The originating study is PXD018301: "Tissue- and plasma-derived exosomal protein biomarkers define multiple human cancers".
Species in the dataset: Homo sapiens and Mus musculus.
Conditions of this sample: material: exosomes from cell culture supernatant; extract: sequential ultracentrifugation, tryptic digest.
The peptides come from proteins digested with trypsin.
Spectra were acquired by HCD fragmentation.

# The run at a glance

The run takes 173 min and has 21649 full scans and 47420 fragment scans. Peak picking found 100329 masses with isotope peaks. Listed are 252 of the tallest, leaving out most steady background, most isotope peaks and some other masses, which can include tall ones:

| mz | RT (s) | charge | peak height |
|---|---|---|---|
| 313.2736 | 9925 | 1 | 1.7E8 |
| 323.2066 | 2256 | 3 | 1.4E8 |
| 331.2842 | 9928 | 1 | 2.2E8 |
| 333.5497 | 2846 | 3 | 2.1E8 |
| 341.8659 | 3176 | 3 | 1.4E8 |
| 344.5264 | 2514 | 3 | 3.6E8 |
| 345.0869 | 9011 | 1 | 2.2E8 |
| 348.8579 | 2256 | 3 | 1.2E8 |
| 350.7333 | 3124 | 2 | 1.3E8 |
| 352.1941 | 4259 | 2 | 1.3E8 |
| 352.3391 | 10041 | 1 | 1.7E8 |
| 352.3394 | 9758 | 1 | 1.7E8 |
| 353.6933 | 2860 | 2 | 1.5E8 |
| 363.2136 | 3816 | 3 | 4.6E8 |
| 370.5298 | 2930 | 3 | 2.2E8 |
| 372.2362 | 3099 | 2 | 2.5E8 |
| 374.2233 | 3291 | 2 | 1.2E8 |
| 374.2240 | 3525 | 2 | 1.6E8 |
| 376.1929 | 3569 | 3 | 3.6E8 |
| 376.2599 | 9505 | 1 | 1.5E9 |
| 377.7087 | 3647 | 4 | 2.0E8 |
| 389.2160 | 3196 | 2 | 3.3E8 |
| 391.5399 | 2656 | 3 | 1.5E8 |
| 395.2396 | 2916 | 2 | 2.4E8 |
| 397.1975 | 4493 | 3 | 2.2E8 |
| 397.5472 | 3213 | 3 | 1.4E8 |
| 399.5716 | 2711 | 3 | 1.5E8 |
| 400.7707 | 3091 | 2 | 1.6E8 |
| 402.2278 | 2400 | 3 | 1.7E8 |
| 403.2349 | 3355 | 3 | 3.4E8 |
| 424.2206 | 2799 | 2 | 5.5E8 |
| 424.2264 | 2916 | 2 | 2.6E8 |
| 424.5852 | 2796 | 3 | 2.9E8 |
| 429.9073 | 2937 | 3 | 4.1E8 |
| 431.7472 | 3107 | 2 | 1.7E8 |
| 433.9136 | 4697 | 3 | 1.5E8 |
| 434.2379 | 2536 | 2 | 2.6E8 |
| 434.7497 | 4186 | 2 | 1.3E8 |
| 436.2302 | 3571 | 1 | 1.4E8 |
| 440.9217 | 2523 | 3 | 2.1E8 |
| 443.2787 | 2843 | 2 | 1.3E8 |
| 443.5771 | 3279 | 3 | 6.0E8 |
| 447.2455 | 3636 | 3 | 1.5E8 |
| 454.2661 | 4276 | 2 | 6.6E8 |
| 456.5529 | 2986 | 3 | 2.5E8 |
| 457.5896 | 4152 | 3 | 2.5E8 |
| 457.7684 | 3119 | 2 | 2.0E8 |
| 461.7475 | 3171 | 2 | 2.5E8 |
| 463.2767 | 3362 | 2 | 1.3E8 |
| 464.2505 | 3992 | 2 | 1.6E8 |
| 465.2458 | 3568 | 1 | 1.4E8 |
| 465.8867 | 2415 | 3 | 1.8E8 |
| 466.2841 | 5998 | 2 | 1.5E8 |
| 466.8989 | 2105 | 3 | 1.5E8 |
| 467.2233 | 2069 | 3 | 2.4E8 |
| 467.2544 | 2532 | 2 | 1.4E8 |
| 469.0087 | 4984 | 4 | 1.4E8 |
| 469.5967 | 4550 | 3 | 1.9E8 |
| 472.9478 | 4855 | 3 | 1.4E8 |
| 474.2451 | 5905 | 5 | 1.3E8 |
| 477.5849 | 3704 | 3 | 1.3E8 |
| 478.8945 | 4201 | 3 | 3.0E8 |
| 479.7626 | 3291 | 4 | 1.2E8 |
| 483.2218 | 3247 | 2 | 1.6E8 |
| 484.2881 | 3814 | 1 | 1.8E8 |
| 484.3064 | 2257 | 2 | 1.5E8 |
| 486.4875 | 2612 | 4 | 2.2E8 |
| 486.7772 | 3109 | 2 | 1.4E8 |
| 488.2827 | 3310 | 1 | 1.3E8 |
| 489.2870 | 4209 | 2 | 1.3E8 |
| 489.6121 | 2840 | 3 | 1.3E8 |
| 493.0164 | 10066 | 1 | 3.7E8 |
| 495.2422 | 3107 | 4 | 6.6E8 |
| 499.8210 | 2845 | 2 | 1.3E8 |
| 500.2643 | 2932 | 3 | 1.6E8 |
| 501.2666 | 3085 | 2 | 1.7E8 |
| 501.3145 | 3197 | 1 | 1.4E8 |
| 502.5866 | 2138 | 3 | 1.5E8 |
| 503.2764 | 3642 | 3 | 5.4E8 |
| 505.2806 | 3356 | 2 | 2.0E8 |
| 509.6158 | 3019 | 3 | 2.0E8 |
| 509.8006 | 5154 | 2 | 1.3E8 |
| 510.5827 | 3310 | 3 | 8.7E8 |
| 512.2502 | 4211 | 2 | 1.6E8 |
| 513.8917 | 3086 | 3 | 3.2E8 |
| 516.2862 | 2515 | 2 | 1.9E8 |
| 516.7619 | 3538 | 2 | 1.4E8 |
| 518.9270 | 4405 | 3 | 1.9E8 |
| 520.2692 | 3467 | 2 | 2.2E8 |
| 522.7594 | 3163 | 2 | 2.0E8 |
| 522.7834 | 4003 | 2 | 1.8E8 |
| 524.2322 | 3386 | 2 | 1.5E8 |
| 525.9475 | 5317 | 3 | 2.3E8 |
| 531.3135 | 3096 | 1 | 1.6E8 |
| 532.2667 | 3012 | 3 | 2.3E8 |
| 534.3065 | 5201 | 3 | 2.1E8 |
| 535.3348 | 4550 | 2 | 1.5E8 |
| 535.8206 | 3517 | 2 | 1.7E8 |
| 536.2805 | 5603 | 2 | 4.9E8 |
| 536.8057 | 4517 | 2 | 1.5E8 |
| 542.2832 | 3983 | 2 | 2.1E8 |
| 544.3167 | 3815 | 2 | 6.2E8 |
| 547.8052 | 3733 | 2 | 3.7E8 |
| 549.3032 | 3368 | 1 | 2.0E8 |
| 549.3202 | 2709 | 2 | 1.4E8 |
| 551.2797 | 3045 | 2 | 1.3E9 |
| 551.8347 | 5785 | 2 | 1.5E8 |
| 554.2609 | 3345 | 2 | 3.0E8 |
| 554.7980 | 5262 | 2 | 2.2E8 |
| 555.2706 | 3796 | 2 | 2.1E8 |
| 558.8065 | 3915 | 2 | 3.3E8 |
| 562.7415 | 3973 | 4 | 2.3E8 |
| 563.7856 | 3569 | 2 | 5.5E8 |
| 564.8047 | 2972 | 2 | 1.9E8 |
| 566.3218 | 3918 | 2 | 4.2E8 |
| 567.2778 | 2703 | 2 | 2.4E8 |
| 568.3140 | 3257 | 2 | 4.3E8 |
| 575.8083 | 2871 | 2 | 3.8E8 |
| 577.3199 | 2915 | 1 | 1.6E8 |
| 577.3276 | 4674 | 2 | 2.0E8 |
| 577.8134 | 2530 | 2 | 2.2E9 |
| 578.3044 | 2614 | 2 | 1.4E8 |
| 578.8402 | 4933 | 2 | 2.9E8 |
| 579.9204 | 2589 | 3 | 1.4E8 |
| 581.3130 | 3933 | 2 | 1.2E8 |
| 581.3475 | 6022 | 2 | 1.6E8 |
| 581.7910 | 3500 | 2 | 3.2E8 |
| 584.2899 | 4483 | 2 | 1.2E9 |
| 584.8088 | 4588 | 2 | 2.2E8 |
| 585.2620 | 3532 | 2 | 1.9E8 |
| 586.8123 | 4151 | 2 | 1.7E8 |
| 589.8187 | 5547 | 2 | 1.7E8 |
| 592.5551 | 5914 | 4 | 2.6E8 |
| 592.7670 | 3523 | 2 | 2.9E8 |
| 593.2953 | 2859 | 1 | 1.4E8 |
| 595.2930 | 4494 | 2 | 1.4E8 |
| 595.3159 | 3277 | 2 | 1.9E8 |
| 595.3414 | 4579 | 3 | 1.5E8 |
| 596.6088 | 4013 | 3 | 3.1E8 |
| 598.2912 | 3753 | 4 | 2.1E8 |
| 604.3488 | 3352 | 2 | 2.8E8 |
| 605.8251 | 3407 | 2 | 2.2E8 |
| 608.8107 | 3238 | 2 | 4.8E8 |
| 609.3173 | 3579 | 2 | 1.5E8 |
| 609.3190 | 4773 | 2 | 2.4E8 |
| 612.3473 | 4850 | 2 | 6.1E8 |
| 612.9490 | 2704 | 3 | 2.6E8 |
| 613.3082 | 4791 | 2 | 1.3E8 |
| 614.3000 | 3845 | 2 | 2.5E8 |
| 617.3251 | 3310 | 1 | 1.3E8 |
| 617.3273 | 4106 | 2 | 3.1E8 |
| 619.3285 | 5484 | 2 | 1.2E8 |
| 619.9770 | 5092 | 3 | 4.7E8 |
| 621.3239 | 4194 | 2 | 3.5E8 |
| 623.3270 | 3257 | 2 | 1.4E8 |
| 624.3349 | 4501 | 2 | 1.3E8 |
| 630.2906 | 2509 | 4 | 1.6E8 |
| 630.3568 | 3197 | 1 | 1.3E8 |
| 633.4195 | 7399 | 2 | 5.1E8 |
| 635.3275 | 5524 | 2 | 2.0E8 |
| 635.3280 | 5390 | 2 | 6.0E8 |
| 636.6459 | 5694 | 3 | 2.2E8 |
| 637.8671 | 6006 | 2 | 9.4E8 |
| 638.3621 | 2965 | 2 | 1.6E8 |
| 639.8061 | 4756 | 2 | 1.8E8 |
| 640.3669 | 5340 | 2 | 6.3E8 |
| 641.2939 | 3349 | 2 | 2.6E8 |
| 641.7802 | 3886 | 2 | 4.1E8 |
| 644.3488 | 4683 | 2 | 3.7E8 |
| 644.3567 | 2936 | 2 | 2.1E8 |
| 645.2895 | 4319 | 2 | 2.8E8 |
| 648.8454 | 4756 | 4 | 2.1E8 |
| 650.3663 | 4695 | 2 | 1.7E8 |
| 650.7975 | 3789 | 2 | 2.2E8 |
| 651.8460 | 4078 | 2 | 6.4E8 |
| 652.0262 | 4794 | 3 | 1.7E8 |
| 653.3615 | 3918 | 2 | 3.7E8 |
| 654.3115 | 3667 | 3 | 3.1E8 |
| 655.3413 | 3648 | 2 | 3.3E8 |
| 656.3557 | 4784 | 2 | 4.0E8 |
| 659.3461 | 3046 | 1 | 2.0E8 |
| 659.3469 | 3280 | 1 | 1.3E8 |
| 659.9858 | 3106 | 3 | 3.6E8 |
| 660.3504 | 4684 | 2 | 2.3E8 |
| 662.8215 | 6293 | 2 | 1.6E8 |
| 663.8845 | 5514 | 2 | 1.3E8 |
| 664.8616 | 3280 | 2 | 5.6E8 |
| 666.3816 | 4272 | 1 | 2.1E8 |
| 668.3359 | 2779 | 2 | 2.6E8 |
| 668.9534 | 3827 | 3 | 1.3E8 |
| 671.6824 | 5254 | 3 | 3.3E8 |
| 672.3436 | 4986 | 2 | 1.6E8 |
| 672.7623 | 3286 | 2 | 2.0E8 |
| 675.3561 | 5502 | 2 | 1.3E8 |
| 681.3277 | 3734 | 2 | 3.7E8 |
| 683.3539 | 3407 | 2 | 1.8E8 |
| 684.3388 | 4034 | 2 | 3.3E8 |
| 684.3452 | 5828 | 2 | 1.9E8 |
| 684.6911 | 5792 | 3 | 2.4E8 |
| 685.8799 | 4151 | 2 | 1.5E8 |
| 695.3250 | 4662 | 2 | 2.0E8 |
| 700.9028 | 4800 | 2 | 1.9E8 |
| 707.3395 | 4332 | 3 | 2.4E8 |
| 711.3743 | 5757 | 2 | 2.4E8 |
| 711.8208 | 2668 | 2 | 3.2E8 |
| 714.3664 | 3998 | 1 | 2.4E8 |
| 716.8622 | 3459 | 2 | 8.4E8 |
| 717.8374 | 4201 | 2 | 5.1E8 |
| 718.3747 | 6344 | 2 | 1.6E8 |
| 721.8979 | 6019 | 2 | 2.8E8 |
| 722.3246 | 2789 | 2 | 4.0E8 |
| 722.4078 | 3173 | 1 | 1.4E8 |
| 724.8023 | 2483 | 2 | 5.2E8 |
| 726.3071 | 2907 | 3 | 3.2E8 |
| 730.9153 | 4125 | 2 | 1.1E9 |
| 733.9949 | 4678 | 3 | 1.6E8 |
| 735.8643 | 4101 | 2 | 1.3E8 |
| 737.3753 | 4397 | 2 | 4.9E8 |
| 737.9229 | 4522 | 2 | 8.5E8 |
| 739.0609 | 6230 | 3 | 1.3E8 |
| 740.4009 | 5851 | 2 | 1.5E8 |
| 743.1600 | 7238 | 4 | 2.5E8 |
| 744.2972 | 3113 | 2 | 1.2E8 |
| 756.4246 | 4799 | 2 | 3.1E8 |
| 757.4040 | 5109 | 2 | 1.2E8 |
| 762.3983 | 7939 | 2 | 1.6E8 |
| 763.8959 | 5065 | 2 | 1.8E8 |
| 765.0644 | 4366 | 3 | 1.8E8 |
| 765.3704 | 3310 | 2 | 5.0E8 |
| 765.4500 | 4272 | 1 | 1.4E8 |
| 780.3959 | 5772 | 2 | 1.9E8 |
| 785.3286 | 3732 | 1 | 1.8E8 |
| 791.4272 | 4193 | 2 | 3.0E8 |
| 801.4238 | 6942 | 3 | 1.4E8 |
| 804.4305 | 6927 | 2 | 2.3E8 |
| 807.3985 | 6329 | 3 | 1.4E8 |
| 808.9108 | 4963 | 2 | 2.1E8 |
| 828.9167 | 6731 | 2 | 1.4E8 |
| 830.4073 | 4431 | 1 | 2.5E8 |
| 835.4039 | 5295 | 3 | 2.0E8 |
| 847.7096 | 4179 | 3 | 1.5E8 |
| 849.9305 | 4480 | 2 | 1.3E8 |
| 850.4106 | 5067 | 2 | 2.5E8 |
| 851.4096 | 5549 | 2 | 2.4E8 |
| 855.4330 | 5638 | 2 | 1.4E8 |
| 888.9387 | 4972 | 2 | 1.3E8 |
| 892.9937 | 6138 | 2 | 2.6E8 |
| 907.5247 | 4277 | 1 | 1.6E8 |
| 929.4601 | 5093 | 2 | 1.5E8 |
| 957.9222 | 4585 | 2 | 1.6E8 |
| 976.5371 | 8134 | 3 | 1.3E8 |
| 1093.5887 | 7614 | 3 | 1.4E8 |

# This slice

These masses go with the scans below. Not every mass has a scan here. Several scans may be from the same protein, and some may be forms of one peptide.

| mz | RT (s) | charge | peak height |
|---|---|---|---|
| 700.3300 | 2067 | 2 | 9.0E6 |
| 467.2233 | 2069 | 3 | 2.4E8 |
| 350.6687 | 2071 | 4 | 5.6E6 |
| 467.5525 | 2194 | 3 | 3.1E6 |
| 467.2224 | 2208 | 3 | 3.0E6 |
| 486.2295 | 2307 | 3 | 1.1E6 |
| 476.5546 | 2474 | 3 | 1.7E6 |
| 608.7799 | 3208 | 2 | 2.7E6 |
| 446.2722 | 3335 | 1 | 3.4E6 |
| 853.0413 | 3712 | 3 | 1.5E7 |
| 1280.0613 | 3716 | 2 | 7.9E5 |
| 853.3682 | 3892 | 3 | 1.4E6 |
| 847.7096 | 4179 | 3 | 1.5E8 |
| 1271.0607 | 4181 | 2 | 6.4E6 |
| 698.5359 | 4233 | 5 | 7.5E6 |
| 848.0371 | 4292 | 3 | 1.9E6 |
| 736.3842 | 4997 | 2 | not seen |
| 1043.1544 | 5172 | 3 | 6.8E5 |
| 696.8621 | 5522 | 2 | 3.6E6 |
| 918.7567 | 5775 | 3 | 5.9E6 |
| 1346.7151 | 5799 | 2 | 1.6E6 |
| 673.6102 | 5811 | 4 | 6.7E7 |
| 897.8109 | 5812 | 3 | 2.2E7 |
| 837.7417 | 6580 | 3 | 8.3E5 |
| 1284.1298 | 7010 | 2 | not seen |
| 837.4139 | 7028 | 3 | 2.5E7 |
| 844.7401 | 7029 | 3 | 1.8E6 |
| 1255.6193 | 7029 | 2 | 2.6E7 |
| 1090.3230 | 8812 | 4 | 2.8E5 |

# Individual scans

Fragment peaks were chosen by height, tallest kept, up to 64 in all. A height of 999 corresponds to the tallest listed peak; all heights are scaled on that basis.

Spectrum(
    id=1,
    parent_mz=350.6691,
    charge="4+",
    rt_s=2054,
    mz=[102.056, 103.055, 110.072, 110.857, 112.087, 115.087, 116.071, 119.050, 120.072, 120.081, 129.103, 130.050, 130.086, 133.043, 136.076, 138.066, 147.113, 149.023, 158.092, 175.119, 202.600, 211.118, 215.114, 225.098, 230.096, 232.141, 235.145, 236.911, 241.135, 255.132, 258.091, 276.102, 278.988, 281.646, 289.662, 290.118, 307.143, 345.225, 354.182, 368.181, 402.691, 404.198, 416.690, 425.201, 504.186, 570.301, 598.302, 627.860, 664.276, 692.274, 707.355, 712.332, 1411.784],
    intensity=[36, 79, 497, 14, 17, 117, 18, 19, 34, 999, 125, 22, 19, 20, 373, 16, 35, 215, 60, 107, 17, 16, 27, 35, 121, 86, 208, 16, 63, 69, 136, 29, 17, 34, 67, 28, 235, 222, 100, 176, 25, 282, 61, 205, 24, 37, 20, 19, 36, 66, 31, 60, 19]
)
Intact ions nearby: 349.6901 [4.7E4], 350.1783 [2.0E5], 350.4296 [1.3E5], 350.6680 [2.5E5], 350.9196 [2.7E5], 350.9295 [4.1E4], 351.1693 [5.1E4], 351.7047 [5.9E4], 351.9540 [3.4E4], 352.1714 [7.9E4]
Ranking:
* HNRTPENFPC[Carbamidomethyl]K (0.99)
Protein: Plasminogen (PLG, P00747)
Peaks accounted for: 102.056 [immonium E], 110.072 [immonium H], 112.087 [immonium R-NH3], 120.081 [immonium F], 129.103 [y1-H2O], 130.086 [y1-NH3], 133.043 [immonium C(cam)], 147.113 [y1], 202.600 [y3(2+)], 230.096 [int PC[Carbamidomethyl]-CO], 255.132 [b4(2+)], 258.091 [int PC[Carbamidomethyl]], 290.118 [y2-NH3], 307.143 [y2], 368.181 [b6(2+)], 404.198 [y3], 416.690 [b7-NH3(2+)], 425.201 [b7(2+)]

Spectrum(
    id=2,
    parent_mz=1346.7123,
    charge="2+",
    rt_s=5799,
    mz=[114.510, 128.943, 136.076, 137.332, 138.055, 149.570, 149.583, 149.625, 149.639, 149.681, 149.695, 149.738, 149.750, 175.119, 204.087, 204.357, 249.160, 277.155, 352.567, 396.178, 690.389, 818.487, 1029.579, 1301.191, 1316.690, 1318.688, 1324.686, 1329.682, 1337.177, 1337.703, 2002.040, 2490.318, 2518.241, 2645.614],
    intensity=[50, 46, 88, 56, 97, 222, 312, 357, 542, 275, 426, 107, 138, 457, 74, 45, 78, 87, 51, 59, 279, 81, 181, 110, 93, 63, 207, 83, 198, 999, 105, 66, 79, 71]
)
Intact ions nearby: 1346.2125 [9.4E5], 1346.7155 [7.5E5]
Ranking:
* YILQGVTSWGLGC[Carbamidomethyl]ARPNKPGVYVR with an M+1 precursor (0.60)
Protein: Plasminogen (PLG, P00747), if the peptide is right
Peaks accounted for: 136.076 [immonium Y], 175.119 [y1], 249.160 [a2], 277.155 [b2], 690.389 [y6], 818.487 [y7], 1029.579 [y9], 1337.703 [precursor-NH3(2+)], 2002.040 [b18]

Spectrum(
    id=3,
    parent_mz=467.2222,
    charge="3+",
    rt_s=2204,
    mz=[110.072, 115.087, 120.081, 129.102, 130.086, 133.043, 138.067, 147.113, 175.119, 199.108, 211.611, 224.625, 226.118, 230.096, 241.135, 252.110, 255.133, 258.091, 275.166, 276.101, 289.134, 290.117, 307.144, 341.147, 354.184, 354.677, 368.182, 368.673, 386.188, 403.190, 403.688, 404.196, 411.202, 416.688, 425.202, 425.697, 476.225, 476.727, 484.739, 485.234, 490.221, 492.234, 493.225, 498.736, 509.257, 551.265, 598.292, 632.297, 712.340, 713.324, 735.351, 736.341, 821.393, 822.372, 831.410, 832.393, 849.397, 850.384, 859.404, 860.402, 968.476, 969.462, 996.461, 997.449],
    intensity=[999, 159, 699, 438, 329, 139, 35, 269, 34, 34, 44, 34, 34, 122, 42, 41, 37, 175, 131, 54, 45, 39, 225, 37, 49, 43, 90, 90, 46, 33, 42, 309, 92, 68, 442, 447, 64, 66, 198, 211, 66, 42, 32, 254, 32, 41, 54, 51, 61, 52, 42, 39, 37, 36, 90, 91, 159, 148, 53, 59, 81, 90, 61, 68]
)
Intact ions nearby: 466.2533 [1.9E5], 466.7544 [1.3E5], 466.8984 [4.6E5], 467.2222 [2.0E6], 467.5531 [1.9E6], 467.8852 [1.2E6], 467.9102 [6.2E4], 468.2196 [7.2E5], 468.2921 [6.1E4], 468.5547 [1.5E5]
The same neutral mass as scan 1, in a different charge state, but 3 min later. The peaks in common include that scan's b4(2+), b6(2+), b7(2+), y1, y2 and y3.
Ranking:
* HNRTPENFPC[Carbamidomethyl]K (0.99)
Protein: Plasminogen (PLG, P00747)
Peaks accounted for: 110.072 [immonium H], 120.081 [immonium F], 129.102 [y1-H2O], 130.086 [y1-NH3], 133.043 [immonium C(cam)], 147.113 [y1], 199.108 [int TP], 230.096 [int PC[Carbamidomethyl]-CO], 252.110 [b2], 255.133 [b4(2+)], 258.091 [int PC[Carbamidomethyl]], 289.134 [y2-H2O], 290.117 [y2-NH3], 307.144 [y2], 341.147 [int PEN], 368.182 [b6(2+)], 386.188 [y3-H2O], 404.196 [y3], 416.688 [b7-NH3(2+)], 425.202 [b7(2+)], 490.221 [b8-NH3(2+)], 492.234 [b4-NH3], 498.736 [b8(2+)], 509.257 [b4], 551.265 [y4], 735.351 [b6], 849.397 [b7], 968.476 [a8], 996.461 [b8]

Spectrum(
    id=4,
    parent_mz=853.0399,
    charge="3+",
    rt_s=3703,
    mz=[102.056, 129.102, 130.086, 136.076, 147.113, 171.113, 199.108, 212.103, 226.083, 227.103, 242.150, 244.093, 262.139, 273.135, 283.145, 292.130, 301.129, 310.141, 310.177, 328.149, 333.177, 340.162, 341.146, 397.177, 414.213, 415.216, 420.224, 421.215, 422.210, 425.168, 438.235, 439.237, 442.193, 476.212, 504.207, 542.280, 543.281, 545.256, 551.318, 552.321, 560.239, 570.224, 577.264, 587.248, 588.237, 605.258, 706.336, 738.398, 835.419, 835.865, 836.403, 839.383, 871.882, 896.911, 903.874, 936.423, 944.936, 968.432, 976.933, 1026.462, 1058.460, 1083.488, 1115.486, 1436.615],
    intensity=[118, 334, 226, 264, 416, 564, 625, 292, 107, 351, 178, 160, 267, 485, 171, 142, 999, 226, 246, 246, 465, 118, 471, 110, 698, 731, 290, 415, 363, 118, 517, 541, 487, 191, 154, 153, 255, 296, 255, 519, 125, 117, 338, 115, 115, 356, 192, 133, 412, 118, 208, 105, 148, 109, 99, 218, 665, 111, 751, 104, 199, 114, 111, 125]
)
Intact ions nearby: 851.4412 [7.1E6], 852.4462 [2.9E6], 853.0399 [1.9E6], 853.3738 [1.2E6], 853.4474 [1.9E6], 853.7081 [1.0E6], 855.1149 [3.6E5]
Ranking:
* TPENYPNAGLTM[Oxidation]NYC[Carbamidomethyl]RNPDADK (0.90)
Protein: Plasminogen (PLG, P00747)
Peaks accounted for: 102.056 [immonium E], 129.102 [y1-H2O], 130.086 [y1-NH3], 136.076 [immonium Y], 147.113 [y1], 171.113 [a2], 199.108 [b2], 242.150 [int AGL], 262.139 [y2], 273.135 [y5(2+)], 310.141 [b3-H2O], 328.149 [b3], 333.177 [y3], 340.162 [int PNAG], 341.146 [int PEN], 425.168 [b4-NH3], 442.193 [b4], 504.207 [int PENY], 545.256 [y5], 577.264 [a5], 587.248 [b5-H2O], 588.237 [b5-NH3], 605.258 [b5], 835.865 [y14(2+)], 944.936 [y17-CH4SO(2+)], 968.432 [y17-NH3(2+)], 976.933 [y17(2+)], 1026.462 [y18-CH4SO(2+)], 1058.460 [y18(2+)], 1083.488 [y19-CH4SO(2+)], 1115.486 [y19(2+)], 1436.615 [y12-CH4SO]

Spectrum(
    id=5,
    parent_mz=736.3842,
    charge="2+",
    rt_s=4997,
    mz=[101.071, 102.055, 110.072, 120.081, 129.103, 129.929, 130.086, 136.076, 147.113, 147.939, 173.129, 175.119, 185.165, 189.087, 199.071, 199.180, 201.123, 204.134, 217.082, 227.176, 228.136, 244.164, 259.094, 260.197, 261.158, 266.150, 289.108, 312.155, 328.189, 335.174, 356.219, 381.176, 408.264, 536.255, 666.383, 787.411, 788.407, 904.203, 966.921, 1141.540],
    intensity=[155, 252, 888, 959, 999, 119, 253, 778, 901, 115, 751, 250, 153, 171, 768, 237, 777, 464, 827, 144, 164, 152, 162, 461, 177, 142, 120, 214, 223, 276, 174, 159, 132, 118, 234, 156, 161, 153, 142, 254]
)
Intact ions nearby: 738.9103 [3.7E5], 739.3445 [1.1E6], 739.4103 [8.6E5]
Ranking: not identified

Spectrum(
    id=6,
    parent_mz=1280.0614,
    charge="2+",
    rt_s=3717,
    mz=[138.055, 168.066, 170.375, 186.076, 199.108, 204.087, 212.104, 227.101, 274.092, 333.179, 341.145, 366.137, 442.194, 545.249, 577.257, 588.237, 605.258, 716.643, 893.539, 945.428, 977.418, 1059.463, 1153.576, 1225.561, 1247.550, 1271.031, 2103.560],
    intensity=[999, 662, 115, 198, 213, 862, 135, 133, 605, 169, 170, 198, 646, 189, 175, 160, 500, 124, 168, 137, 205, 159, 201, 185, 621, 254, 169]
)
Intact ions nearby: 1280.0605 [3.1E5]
Ranking:
* TPENYPNAGLTM[Oxidation]NYC[Carbamidomethyl]RNPDADK with an M+2 precursor (0.45)
* TPENYPNAGLTM[Oxidation]NYC[Carbamidomethyl]RN[Deamidated]PDADK with an M+1 precursor (0.10)
Protein: Plasminogen (PLG, P00747), if the peptide is right
Peaks accounted for, taking the likeliest candidate: 199.108 [b2], 333.179 [y3], 341.145 [int PEN], 442.194 [b4], 588.237 [b5-NH3], 605.258 [b5]

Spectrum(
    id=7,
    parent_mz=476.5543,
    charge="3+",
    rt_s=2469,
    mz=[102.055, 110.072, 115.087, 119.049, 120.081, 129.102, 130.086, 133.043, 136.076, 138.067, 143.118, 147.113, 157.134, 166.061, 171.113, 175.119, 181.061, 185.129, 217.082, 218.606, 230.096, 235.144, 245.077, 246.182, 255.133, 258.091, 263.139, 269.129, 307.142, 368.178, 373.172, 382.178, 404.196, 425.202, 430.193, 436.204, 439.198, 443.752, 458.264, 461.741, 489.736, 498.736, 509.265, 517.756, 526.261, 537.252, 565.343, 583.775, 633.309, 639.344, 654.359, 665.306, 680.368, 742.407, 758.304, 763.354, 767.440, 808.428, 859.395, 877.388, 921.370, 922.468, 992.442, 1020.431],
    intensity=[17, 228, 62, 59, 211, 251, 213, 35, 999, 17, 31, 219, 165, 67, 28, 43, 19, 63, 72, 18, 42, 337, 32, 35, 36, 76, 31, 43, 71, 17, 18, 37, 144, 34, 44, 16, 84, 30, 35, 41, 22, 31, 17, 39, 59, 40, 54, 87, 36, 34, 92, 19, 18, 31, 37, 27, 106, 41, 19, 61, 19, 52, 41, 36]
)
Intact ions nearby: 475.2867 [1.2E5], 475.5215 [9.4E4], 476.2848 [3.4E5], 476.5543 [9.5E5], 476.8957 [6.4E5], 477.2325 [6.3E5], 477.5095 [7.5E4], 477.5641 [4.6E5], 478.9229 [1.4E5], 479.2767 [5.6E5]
Compared with scan 1, this peptide measures about 27.99 Da heavier. Shared peaks include scan 1's y1, y2 and y3. Shifted by that mass, divided by the ion's charge: that scan's b4(2+) to 269.129, b6(2+) to 382.178, b7(2+) to 439.198.
Ranking:
* [Formyl]-HNRTPENFPC[Carbamidomethyl]K (0.85)
Protein: Plasminogen (PLG, P00747)
Peaks accounted for: 102.055 [immonium E], 110.072 [immonium H], 120.081 [immonium F], 129.102 [y1-H2O], 130.086 [y1-NH3], 133.043 [immonium C(cam)], 138.067 [a1], 147.113 [y1], 166.061 [b1], 218.606 [b3(2+)], 269.129 [b4(2+)], 307.142 [y2], 373.172 [b6-H2O(2+)], 382.178 [b6(2+)], 404.196 [y3], 430.193 [b7-H2O(2+)], 436.204 [b3], 439.198 [b7(2+)], 537.252 [b4], 665.306 [y5], 763.354 [b6], 877.388 [b7], 992.442 [y8]

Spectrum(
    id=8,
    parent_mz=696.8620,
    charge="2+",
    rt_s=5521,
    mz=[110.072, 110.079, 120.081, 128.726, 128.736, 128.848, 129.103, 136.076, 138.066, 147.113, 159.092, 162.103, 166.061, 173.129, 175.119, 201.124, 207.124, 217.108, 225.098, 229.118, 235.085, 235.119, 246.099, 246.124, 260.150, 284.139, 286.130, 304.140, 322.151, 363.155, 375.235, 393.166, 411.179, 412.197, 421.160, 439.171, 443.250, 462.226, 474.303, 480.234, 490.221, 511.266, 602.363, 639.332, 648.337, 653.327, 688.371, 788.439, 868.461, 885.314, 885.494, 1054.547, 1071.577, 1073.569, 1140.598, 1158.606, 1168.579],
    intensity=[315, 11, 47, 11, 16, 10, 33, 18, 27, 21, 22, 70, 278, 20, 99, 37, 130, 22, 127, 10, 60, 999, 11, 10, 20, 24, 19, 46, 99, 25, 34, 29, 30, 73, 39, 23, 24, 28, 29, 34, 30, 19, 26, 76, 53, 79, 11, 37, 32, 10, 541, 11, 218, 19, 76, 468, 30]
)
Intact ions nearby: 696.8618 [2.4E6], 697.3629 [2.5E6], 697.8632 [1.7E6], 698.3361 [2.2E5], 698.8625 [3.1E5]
Ranking:
* PHSWPWQVSLR (0.99)
Protein: Plasminogen (PLG, P00747) (or a close relative)
Peaks accounted for: 110.072 [immonium H], 159.092 [immonium W], 173.129 [int SL-CO], 175.119 [y1], 201.124 [int SL], 207.124 [a2], 217.108 [b2-H2O], 225.098 [int HS], 235.119 [b2], 284.139 [int WP], 304.140 [b3-H2O], 322.151 [b3], 375.235 [y3], 393.166 [int HSW-H2O], 411.179 [int HSW], 412.197 [int PWQ], 443.250 [y7(2+)], 474.303 [y4], 490.221 [b4-H2O], 511.266 [int PWQV], 602.363 [y5], 639.332 [y10-H2O(2+)], 648.337 [y10(2+)], 788.439 [y6], 868.461 [y7-NH3], 885.494 [y7], 1054.547 [y8-NH3], 1071.577 [y8], 1140.598 [y9-H2O], 1158.606 [y9]

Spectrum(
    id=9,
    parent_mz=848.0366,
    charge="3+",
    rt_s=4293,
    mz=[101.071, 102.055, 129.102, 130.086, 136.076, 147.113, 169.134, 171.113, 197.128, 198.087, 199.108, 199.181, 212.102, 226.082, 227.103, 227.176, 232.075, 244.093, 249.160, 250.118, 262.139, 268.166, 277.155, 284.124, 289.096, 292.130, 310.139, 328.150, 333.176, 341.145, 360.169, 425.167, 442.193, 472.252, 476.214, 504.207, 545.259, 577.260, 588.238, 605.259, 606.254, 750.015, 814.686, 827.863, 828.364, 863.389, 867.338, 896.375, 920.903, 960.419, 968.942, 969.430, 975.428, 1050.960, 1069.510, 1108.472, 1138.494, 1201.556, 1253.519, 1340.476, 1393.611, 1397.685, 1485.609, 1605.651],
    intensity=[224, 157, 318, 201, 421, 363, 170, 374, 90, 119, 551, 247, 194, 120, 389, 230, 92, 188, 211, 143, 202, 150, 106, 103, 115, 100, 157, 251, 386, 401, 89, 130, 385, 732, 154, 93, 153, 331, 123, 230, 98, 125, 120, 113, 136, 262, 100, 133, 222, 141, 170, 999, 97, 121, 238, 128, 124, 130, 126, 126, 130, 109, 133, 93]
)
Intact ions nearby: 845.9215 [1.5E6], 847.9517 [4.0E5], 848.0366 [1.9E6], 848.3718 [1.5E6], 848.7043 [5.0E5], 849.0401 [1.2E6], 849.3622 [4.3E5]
Against scan 4, this peptide measures about 15.01 Da lighter. Shared peaks include scan 4's b2, b3, b4, b5, y1, y2, y3 and y5. Moved by the same mass, divided by the ion's charge: scan 4's y14(2+) to 828.364, y17(2+) to 969.430, y18(2+) to 1050.960.
Ranking:
* TPENYPNAGLTMN[Deamidated]YC[Carbamidomethyl]RNPDADK (0.98)
Protein: Plasminogen (PLG, P00747)
Peaks accounted for: 102.055 [immonium E], 129.102 [y1-H2O], 130.086 [y1-NH3], 136.076 [immonium Y], 147.113 [y1], 171.113 [a2], 199.108 [b2], 212.102 [int PN], 226.082 [int EN-H2O], 227.103 [int PE], 244.093 [int EN], 262.139 [y2], 284.124 [int PDA], 310.139 [b3-H2O], 328.150 [b3], 333.176 [y3], 341.145 [int PEN], 425.167 [b4-NH3], 442.193 [b4], 504.207 [int PENY], 545.259 [y5], 577.260 [a5], 605.259 [b5], 828.364 [y14(2+)], 920.903 [y16(2+)], 960.419 [y17-H2O(2+)], 969.430 [y17(2+)], 975.428 [y8], 1050.960 [y18(2+)], 1138.494 [y9], 1253.519 [y10], 1485.609 [y12]

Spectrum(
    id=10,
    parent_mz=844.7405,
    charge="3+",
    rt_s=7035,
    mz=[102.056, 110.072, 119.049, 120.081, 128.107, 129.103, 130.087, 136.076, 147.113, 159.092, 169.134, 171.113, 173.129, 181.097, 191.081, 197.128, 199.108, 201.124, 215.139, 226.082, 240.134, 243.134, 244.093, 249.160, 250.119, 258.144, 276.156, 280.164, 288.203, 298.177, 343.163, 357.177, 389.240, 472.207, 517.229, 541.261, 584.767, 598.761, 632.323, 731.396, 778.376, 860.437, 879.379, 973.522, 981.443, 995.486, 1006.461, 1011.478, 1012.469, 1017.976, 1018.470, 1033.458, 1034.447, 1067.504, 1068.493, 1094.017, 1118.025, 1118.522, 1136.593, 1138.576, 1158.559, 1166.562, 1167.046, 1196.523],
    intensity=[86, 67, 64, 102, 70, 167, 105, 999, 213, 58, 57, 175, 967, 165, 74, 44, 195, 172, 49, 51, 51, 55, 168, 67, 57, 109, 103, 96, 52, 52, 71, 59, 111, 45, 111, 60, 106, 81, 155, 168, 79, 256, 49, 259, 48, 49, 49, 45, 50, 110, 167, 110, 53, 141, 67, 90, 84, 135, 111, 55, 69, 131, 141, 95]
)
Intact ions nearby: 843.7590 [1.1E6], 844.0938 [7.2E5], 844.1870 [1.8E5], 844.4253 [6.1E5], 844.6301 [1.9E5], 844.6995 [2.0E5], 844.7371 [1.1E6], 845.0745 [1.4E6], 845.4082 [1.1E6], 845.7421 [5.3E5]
Ranking: unknown

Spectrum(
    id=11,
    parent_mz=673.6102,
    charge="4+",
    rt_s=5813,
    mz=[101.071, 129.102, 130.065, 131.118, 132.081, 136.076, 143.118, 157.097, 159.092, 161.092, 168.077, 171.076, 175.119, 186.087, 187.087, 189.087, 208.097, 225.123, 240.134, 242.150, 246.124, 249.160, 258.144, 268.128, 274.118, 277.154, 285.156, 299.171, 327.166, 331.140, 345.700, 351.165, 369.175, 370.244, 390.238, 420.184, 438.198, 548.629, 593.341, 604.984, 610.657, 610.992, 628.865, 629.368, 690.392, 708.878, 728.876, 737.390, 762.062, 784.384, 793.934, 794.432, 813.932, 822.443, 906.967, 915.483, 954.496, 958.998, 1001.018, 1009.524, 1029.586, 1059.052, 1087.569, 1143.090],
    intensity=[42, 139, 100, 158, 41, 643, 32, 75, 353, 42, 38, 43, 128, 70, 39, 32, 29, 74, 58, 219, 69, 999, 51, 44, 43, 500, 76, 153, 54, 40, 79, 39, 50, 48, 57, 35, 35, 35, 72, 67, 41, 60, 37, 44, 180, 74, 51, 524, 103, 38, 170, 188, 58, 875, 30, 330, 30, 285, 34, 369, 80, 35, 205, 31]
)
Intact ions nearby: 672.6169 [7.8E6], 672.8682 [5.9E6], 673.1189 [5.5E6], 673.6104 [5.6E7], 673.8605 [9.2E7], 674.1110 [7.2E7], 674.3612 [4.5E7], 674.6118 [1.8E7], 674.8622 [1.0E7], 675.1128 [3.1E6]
Ranking:
* YILQGVTSWGLGC[Carbamidomethyl]ARPNKPGVYVR (0.99)
Protein: Plasminogen (PLG, P00747)
Peaks accounted for: 101.071 [immonium Q], 129.102 [int GV-CO], 136.076 [immonium Y], 157.097 [int GV], 159.092 [immonium W], 161.092 [int TS-CO], 171.076 [int TS-H2O], 175.119 [y1], 186.087 [int QG], 189.087 [int TS], 240.134 [int GVT-H2O], 242.150 [int LQ], 246.124 [int SW-CO], 249.160 [a2], 258.144 [int GVT], 274.118 [int SW], 277.154 [b2], 285.156 [int QGV], 299.171 [int LQG], 331.140 [int SWG], 345.700 [y6(2+)], 390.238 [b3], 548.629 [y15(3+)], 593.341 [y5], 610.657 [y16(3+)], 610.992 [y16(3+) 13C], 628.865 [y11(2+)], 629.368 [y11(2+) 13C], 690.392 [y6], 708.878 [y12(2+)], 728.876 [y13-NH3(2+)], 737.390 [y13(2+)], 793.934 [y14(2+)], 794.432 [y14(2+) 13C], 813.932 [y15-NH3(2+)], 822.443 [y15(2+)], 906.967 [y16-NH3(2+)], 915.483 [y16(2+)], 958.998 [y17(2+)], 1001.018 [y18-NH3(2+)], 1009.524 [y18(2+)], 1029.586 [y9], 1059.052 [y19(2+)], 1087.569 [y20(2+)], 1143.090 [y21-NH3(2+)]

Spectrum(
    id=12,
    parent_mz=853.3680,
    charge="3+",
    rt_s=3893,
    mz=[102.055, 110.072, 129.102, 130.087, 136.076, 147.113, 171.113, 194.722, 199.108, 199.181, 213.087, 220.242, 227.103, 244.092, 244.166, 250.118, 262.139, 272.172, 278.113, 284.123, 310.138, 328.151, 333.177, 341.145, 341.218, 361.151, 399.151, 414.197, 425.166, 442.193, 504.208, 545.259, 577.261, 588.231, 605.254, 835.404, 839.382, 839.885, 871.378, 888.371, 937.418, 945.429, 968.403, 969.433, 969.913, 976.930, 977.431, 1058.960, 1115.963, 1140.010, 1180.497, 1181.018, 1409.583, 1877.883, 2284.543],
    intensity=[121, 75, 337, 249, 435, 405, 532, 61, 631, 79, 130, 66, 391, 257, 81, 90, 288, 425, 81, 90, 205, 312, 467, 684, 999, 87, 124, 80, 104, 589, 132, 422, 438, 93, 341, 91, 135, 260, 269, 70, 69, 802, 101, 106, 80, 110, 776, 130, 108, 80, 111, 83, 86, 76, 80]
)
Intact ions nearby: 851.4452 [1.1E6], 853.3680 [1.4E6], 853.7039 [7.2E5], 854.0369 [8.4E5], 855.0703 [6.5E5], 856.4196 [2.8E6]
Relative to scan 4, this peptide measures about 0.98 Da heavier. Recurring here: that scan's b2, b3, b4, b5, y1, y2, y3 and y5. Moved by the same mass, divided by the ion's charge: scan 4's y17(2+) to 977.431, y18(2+) to 1058.960, y19(2+) to 1115.963.
Ranking:
* TPENYPN[Deamidated]AGLTM[Oxidation]NYC[Carbamidomethyl]RNPDADK (0.80)
Protein: Plasminogen (PLG, P00747), if the peptide is right
Peaks accounted for: 102.055 [immonium E], 129.102 [y1-H2O], 130.087 [y1-NH3], 136.076 [immonium Y], 147.113 [y1], 171.113 [a2], 199.108 [b2], 213.087 [int PN[Deamidated]], 227.103 [int PE], 244.092 [int EN], 250.118 [int NY-CO], 262.139 [y2], 278.113 [int NY], 284.123 [int PN[Deamidated]A], 310.138 [b3-H2O], 328.151 [b3], 333.177 [y3], 341.145 [int PEN], 399.151 [int PDAD], 414.197 [a4], 425.166 [b4-NH3], 442.193 [b4], 504.208 [int PENY], 545.259 [y5], 577.261 [a5], 588.231 [b5-NH3], 605.254 [b5], 839.382 [y15-CH4SO(2+)], 839.885 [y15-CH4SO(2+) 13C], 871.378 [y15(2+)], 888.371 [b8], 945.429 [y17-CH4SO(2+)], 977.431 [y17(2+)], 1058.960 [y18(2+)], 1115.963 [y19(2+)], 1180.497 [y20(2+)]

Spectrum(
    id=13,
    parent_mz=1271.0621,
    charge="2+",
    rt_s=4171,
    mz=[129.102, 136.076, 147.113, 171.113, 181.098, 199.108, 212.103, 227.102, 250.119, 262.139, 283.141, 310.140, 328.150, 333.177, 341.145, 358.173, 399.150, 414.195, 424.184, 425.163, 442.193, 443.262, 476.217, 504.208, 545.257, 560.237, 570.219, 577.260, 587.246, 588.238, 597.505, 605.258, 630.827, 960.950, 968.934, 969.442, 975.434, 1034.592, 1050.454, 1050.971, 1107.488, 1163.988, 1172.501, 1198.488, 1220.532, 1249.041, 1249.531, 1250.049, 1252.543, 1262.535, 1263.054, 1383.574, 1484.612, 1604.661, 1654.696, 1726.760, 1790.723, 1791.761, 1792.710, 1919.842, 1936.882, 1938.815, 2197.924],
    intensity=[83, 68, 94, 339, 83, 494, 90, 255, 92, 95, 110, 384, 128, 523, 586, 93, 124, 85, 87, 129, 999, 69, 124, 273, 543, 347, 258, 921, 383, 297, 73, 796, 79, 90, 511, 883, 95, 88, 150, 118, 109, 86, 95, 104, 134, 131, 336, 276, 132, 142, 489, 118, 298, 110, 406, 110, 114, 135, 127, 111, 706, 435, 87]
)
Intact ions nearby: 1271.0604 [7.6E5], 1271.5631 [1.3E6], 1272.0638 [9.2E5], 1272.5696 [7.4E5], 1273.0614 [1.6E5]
Against scan 9, this peptide measures about 0.98 Da lighter. Shared peaks include that scan's b3, b4, b5, y1, y2, y3, y5 and y8. Shifted by that mass, divided by the ion's charge: that scan's y10 to 1252.543, y12 to 1484.612, y17(2+) to 968.934, y18(2+) to 1050.454.
Ranking:
* TPENYPNAGLTMNYC[Carbamidomethyl]RNPDADK (0.99)
Protein: Plasminogen (PLG, P00747)
Peaks accounted for: 129.102 [y1-H2O], 136.076 [immonium Y], 147.113 [y1], 171.113 [a2], 181.098 [b2-H2O], 199.108 [b2], 212.103 [int PN], 227.102 [int PE], 262.139 [y2], 283.141 [int PNA], 310.140 [b3-H2O], 328.150 [b3], 333.177 [y3], 341.145 [int PEN], 399.150 [int PDAD], 414.195 [a4], 424.184 [b4-H2O], 425.163 [b4-NH3], 442.193 [b4], 504.208 [int PENY], 545.257 [y5], 577.260 [a5], 587.246 [b5-H2O], 588.238 [b5-NH3], 605.258 [b5], 968.934 [y17(2+)], 969.442 [y17(2+) 13C], 975.434 [y8], 1050.454 [y18(2+)], 1107.488 [y19(2+)], 1220.532 [y21(2+)], 1252.543 [y10], 1262.535 [precursor-NH3(2+)], 1383.574 [y11], 1484.612 [y12], 1919.842 [y17-NH3], 1936.882 [y17]

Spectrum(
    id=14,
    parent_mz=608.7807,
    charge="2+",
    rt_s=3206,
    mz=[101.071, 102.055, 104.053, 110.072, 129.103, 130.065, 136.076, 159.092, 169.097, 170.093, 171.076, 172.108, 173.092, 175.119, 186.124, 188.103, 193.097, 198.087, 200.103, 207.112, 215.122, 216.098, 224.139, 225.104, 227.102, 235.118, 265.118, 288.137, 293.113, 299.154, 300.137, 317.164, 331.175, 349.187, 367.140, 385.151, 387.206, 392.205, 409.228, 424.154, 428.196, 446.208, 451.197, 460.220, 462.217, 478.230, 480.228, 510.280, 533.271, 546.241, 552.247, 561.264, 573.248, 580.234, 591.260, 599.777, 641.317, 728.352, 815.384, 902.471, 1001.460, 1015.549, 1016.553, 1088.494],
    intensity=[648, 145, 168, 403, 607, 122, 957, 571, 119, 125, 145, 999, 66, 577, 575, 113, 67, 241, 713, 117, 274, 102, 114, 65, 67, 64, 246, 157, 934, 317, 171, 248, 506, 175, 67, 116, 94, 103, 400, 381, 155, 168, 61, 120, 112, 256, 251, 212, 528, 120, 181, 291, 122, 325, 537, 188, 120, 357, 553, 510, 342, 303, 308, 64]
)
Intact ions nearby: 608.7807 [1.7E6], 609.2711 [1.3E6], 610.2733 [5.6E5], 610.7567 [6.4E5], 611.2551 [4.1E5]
Ranking:
* QSWSSMTPHR (0.99)
Protein: Plasminogen (PLG, P00747) (or a close relative)
Peaks accounted for: 101.071 [a1], 104.053 [immonium M], 110.072 [immonium H], 159.092 [immonium W], 175.119 [y1], 188.103 [a2], 198.087 [b2-H2O], 216.098 [b2], 385.151 [b3-NH3], 392.205 [y3-NH3], 409.228 [y3], 510.280 [y4], 599.777 [precursor-H2O(2+)], 641.317 [y5], 728.352 [y6], 815.384 [y7], 1001.460 [y8], 1088.494 [y9]

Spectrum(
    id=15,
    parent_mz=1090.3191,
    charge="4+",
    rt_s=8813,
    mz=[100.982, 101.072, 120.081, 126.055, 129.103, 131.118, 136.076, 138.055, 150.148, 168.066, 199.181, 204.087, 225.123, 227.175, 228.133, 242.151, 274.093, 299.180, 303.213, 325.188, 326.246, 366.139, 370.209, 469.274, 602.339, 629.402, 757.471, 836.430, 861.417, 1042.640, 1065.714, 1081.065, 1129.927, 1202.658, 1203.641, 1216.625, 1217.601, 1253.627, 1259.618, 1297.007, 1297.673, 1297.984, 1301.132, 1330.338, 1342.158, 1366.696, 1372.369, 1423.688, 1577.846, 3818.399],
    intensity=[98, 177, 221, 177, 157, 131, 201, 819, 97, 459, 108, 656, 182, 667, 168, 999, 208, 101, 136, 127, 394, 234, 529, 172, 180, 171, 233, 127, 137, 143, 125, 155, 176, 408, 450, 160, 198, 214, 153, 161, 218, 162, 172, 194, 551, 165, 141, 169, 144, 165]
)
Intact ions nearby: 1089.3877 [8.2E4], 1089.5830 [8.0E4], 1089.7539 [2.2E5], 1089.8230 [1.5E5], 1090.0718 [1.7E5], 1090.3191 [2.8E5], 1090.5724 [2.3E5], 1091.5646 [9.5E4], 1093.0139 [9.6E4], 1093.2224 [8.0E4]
Ranking:
* LQQVLQMESHIQSTSDRIQFN[Deamidated]DLQSLLC[Carbamidomethyl]ATLQNVLRK with an M+2 precursor (0.20)
* LQQVLQMESHIQSTSDRIQFNDLQSLLC[Carbamidomethyl]ATLQNVLRK with an M+3 precursor (0.15)
* LQQVLQ[Deamidated]MESHIQSTSDRIQFNDLQSLLC[Carbamidomethyl]ATLQNVLRK with an M+2 precursor (0.05)
* LQQVLQMESHIQ[Deamidated]STSDRIQFNDLQSLLC[Carbamidomethyl]ATLQNVLRK with an M+2 precursor (0.05)
Protein: Importin subunit beta-1 (KPNB1, Q14974), if the peptide is right
Peaks accounted for, taking the likeliest candidate: 101.072 [immonium Q], 120.081 [immonium F], 129.103 [y1-H2O], 225.123 [b2-NH3], 242.151 [b2], 303.213 [y2], 370.209 [b3], 469.274 [b4], 629.402 [y5], 757.471 [y6], 1042.640 [y9], 1202.658 [y10], 1372.369 [y35(3+)]

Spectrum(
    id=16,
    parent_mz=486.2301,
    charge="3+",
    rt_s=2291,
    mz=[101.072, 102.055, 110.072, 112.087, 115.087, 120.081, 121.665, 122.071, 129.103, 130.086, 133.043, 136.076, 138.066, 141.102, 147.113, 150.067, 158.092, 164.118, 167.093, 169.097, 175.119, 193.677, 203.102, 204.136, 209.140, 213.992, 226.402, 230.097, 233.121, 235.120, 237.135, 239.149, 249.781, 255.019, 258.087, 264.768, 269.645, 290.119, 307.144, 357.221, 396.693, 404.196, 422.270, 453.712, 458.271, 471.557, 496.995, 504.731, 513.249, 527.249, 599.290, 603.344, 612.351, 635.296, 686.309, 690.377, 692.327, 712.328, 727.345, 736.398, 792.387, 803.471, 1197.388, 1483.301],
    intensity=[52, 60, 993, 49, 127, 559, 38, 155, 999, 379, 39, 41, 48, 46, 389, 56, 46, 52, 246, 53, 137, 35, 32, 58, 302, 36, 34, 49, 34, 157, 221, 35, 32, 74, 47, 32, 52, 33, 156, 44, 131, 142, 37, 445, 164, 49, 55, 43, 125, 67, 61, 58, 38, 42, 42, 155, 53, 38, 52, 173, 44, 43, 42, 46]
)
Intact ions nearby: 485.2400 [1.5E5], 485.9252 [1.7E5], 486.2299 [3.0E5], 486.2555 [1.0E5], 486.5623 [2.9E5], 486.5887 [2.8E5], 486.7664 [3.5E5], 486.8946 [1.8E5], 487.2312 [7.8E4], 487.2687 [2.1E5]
Ranking:
* H[Carbamidomethyl]NRTPENFPC[Carbamidomethyl]K (0.35)
* HNRTPE[Carbamidomethyl]NFPC[Carbamidomethyl]K (0.15)
* [Carbamidomethyl]-HNRTPENFPC[Carbamidomethyl]K (0.05)
Protein: Plasminogen (PLG, P00747), if the peptide is right
Peaks accounted for, taking the likeliest candidate: 102.055 [immonium E], 110.072 [immonium H], 112.087 [immonium R-NH3], 120.081 [immonium F], 129.103 [y1-H2O], 130.086 [y1-NH3], 133.043 [immonium C(cam)], 147.113 [y1], 167.093 [a1], 233.121 [b3(2+)], 290.119 [y2-NH3], 307.144 [y2], 396.693 [b6(2+)], 404.196 [y3], 453.712 [b7(2+)], 527.249 [b8(2+)], 792.387 [b6]

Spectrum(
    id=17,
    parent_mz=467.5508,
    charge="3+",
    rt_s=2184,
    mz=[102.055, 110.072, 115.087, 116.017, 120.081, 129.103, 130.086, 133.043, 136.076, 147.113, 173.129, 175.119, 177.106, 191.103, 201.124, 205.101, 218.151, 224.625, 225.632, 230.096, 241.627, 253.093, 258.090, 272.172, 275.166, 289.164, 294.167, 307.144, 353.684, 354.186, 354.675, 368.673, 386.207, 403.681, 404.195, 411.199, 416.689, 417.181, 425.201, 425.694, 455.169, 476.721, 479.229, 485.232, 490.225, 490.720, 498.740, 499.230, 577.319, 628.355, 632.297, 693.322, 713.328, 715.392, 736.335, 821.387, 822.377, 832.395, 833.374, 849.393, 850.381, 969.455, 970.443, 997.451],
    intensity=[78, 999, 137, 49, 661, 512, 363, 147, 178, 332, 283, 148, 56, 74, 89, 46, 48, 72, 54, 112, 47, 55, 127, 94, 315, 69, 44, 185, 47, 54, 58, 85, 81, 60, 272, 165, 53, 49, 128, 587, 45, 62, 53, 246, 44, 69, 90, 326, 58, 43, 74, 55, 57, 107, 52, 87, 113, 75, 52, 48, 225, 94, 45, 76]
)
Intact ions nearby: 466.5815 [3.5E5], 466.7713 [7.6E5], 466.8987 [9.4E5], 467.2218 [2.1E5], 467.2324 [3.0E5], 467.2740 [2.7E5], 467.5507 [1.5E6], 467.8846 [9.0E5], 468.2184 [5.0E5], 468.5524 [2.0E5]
Compared with scan 1, the neutral mass is about 0.98 Da heavier. Shared peaks include that scan's y1, y2 and y3. Moved by the same mass, divided by the ion's charge: scan 1's b6(2+) to 368.673, b7(2+) to 425.694.
Ranking:
* HN[Deamidated]RTPENFPC[Carbamidomethyl]K (0.98)
Protein: Plasminogen (PLG, P00747)
Peaks accounted for: 102.055 [immonium E], 110.072 [immonium H], 120.081 [immonium F], 129.103 [y1-H2O], 130.086 [y1-NH3], 133.043 [immonium C(cam)], 147.113 [y1], 205.101 [b3(2+)], 230.096 [int PC[Carbamidomethyl]-CO], 253.093 [b2], 258.090 [int PC[Carbamidomethyl]], 307.144 [y2], 368.673 [b6(2+)], 404.195 [y3], 416.689 [b7-H2O(2+)], 417.181 [b7-NH3(2+)], 425.694 [b7(2+)], 490.225 [b8-H2O(2+)], 490.720 [b8-NH3(2+)], 499.230 [b8(2+)], 632.297 [y10(2+)], 736.335 [b6], 850.381 [b7], 969.455 [a8], 997.451 [b8]

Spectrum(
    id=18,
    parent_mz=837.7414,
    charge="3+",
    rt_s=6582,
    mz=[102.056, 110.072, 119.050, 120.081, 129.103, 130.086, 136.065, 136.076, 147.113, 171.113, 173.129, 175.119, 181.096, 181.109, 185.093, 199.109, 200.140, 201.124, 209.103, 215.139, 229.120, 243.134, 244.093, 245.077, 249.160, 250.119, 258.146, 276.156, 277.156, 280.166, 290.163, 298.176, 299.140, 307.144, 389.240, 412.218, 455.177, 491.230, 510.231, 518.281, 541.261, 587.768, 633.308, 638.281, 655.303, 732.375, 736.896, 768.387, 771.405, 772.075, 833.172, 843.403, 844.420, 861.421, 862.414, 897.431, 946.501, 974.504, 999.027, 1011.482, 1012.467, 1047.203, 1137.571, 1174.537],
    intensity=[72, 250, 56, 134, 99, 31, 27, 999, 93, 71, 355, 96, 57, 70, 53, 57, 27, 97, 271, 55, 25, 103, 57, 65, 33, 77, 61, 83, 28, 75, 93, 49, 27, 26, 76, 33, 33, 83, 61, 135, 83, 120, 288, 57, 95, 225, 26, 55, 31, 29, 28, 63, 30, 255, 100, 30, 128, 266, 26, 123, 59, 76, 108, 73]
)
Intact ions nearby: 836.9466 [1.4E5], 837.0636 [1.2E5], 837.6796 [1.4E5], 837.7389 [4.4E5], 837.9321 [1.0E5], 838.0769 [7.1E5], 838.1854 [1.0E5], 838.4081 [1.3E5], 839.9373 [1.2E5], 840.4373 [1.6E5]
Ranking:
* SIPTVNENLENYYLEVN[Deamidated]ELEK (0.99)
Protein: Lumican (Lum, P51885, Mus musculus)
Peaks accounted for: 102.056 [immonium E], 129.103 [y1-H2O], 130.086 [y1-NH3], 136.076 [immonium Y], 147.113 [y1], 171.113 [int PT-CO], 173.129 [a2], 181.096 [int PT-H2O], 199.109 [int PT], 201.124 [b2], 215.139 [int LE-CO], 229.120 [int EV], 243.134 [int LE], 244.093 [int NE], 245.077 [int N[Deamidated]E], 249.160 [int YL-CO], 258.146 [y2-H2O], 276.156 [y2], 277.156 [int YL], 280.166 [b3-H2O], 298.176 [b3], 389.240 [y3], 412.218 [int PTVN], 518.281 [y4], 541.261 [int PTVNE], 633.308 [y5], 655.303 [int PTVNEN], 732.375 [y6], 843.403 [y7-H2O], 861.421 [y7], 974.504 [y8], 1137.571 [y9]

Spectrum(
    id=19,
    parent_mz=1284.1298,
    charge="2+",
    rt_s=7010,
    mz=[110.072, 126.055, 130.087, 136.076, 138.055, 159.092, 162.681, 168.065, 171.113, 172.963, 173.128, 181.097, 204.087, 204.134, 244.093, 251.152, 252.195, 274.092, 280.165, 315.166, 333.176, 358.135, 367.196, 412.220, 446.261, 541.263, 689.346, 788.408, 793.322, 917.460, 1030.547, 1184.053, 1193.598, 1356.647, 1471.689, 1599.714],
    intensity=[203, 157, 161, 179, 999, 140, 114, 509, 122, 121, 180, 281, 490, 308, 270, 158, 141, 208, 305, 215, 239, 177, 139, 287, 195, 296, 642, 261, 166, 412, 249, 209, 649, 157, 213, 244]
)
Ranking:
* SIPTVNENLENYYLEVNELEK[Carbamidomethyl] (0.25)
* SIPTVNENLENYYLEVNELE[Carbamidomethyl]K (0.15)
Protein: Lumican (Lum, P51885, Mus musculus), if the peptide is right
Peaks accounted for, taking the likeliest candidate: 136.076 [immonium Y], 173.128 [a2], 204.134 [y1], 244.093 [int NE], 280.165 [b3-H2O], 315.166 [y2-H2O], 333.176 [y2], 358.135 [int NEN], 412.220 [int PTVN], 446.261 [y3], 541.263 [int PTVNE], 689.346 [y5], 788.408 [y6], 917.460 [y7], 1030.547 [y8], 1184.053 [y19(2+)], 1193.598 [y9], 1356.647 [y10]

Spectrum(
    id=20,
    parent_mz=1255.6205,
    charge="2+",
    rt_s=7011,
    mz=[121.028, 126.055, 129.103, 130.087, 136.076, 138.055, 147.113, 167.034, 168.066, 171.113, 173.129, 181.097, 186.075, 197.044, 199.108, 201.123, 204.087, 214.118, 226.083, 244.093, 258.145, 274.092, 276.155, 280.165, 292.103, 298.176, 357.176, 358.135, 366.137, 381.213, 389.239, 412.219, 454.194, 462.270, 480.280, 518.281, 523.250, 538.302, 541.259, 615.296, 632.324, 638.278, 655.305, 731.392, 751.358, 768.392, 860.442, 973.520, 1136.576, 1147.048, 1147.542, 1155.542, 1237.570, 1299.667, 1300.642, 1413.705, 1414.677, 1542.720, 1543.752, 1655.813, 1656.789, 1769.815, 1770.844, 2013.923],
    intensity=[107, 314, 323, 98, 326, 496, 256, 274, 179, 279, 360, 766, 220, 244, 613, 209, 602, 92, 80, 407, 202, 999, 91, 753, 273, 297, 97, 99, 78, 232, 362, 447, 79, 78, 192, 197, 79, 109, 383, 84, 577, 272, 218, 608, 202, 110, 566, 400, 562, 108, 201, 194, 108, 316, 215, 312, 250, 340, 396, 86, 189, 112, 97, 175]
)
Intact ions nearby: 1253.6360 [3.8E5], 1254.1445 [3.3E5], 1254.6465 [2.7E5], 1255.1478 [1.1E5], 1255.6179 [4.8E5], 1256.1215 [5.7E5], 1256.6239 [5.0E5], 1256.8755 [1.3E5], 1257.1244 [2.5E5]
Relative to scan 18, this peptide measures about 0.98 Da lighter. The peaks in common include that scan's b2, b3, y1, y2, y3 and y4. Shifted by that mass: that scan's y5 to 632.324, y6 to 731.392, y7 to 860.442, y8 to 973.520, y9 to 1136.576.
Ranking:
* SIPTVNENLENYYLEVNELEK (0.99)
Protein: Lumican (Lum, P51885, Mus musculus)
Peaks accounted for: 129.103 [y1-H2O], 130.087 [y1-NH3], 136.076 [immonium Y], 147.113 [y1], 171.113 [int PT-CO], 173.129 [a2], 181.097 [int PT-H2O], 199.108 [int PT], 201.123 [b2], 214.118 [int VN], 226.083 [int NE-H2O], 244.093 [int NE], 258.145 [y2-H2O], 276.155 [y2], 280.165 [b3-H2O], 298.176 [b3], 357.176 [int ENL], 358.135 [int NEN], 381.213 [b4-H2O], 389.239 [y3], 412.219 [int PTVN], 480.280 [b5-H2O], 518.281 [y4], 541.259 [int PTVNE], 615.296 [y5-NH3], 632.324 [y5], 655.305 [int PTVNEN], 731.392 [y6], 860.442 [y7], 973.520 [y8], 1136.576 [y9], 1147.048 [y19-NH3(2+)], 1147.542 [y19-NH3(2+) 13C], 1542.720 [y12], 1655.813 [y13]

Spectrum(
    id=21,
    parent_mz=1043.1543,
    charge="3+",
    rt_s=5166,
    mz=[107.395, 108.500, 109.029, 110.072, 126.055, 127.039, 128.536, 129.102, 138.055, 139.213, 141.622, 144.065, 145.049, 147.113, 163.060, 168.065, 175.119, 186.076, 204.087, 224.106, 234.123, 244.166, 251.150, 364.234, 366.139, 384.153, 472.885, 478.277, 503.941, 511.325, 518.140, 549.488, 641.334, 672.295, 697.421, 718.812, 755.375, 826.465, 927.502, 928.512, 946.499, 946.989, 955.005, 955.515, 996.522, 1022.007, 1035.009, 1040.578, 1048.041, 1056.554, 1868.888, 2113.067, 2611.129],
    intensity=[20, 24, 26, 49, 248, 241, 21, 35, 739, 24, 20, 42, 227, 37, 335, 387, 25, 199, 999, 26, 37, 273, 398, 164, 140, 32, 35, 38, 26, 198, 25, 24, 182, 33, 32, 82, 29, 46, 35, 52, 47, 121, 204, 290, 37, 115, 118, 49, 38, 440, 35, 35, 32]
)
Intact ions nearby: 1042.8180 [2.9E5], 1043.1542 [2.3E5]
Ranking:
* LHINYNN[Glycan:HexNAc2Hex5]LTESVGPLPK with an M+2 precursor (0.90)
Protein: Lumican (Lum, P51885, Mus musculus)
Peaks accounted for: 110.072 [immonium H], 129.102 [y1-H2O], 138.055 [HexNAc fragment], 144.065 [HexNAc fragment], 147.113 [y1], 168.065 [HexNAc-2H2O], 186.076 [HexNAc-H2O], 204.087 [HexNAc], 244.166 [y2], 251.150 [b2], 364.234 [b3], 366.139 [HexHexNAc], 478.277 [b4], 511.325 [y5], 641.334 [b5], 697.421 [y7], 755.375 [b6], 826.465 [y8], 927.502 [y9], 928.512 [y9 13C], 955.005 [Y0(2+)], 955.515 [Y0(2+) 13C], 1040.578 [y10], 1056.554 [Y1(2+)]

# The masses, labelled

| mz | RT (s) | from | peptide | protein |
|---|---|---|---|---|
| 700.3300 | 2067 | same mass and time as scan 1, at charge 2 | HNRTPENFPC[Carbamidomethyl]K | PLG |
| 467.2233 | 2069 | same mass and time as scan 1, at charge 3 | HNRTPENFPC[Carbamidomethyl]K | PLG |
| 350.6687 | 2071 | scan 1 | HNRTPENFPC[Carbamidomethyl]K | PLG |
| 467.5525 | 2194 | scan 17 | HN[Deamidated]RTPENFPC[Carbamidomethyl]K | PLG |
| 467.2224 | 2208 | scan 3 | HNRTPENFPC[Carbamidomethyl]K | PLG |
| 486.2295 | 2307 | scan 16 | H[Carbamidomethyl]NRTPENFPC[Carbamidomethyl]K (only a guess) | PLG, if the peptide is right |
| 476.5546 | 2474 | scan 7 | [Formyl]-HNRTPENFPC[Carbamidomethyl]K | PLG |
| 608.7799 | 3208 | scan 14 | QSWSSMTPHR | PLG (or a close relative) |
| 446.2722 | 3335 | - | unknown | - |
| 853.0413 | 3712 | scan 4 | TPENYPNAGLTM[Oxidation]NYC[Carbamidomethyl]RNPDADK | PLG |
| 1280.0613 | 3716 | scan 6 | TPENYPNAGLTM[Oxidation]NYC[Carbamidomethyl]RNPDADK with an M+2 precursor (only a guess) | PLG, if the peptide is right |
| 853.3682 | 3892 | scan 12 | TPENYPN[Deamidated]AGLTM[Oxidation]NYC[Carbamidomethyl]RNPDADK (uncertain) | PLG, if the peptide is right |
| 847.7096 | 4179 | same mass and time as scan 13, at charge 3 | TPENYPNAGLTMNYC[Carbamidomethyl]RNPDADK | PLG |
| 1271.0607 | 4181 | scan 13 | TPENYPNAGLTMNYC[Carbamidomethyl]RNPDADK | PLG |
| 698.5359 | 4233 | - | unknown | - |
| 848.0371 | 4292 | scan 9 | TPENYPNAGLTMN[Deamidated]YC[Carbamidomethyl]RNPDADK | PLG |
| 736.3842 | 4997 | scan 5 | unknown | - |
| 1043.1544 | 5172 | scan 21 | LHINYNN[Glycan:HexNAc2Hex5]LTESVGPLPK with an M+2 precursor | Lum |
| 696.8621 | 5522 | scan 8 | PHSWPWQVSLR | PLG (or a close relative) |
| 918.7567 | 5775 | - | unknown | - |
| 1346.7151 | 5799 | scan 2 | YILQGVTSWGLGC[Carbamidomethyl]ARPNKPGVYVR with an M+1 precursor (uncertain) | PLG, if the peptide is right |
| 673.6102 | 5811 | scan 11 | YILQGVTSWGLGC[Carbamidomethyl]ARPNKPGVYVR | PLG |
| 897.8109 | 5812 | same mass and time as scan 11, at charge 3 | YILQGVTSWGLGC[Carbamidomethyl]ARPNKPGVYVR | PLG |
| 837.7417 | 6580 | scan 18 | SIPTVNENLENYYLEVN[Deamidated]ELEK | Lum |
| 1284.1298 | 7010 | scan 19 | SIPTVNENLENYYLEVNELEK[Carbamidomethyl] (only a guess) | Lum, if the peptide is right |
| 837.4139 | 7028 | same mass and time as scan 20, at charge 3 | SIPTVNENLENYYLEVNELEK | Lum |
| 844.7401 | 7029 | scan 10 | unknown | - |
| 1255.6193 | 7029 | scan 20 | SIPTVNENLENYYLEVNELEK | Lum |
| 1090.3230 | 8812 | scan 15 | LQQVLQMESHIQSTSDRIQFN[Deamidated]DLQSLLC[Carbamidomethyl]ATLQNVLRK with an M+2 precursor (only a guess) | KPNB1, if the peptide is right |

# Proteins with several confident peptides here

- Scans 1, 3, 4, 7, 8, 9, 11, 13, 14 and 17: 5 peptides of Plasminogen (PLG, P00747). These scans cover residues 307-317, 399-408, 412-433, 589-599 and 772-795 of its 810 residues. 2 of the peptides could also come from a close relative. Scans 2, 6, 12 and 16 may belong here too.
- Scans 18, 20 and 21: 2 peptides of Lumican (Lum, P51885, Mus musculus). These scans cover residues 121-137 and 268-288 of its 338 residues. Scan 19 may belong here too.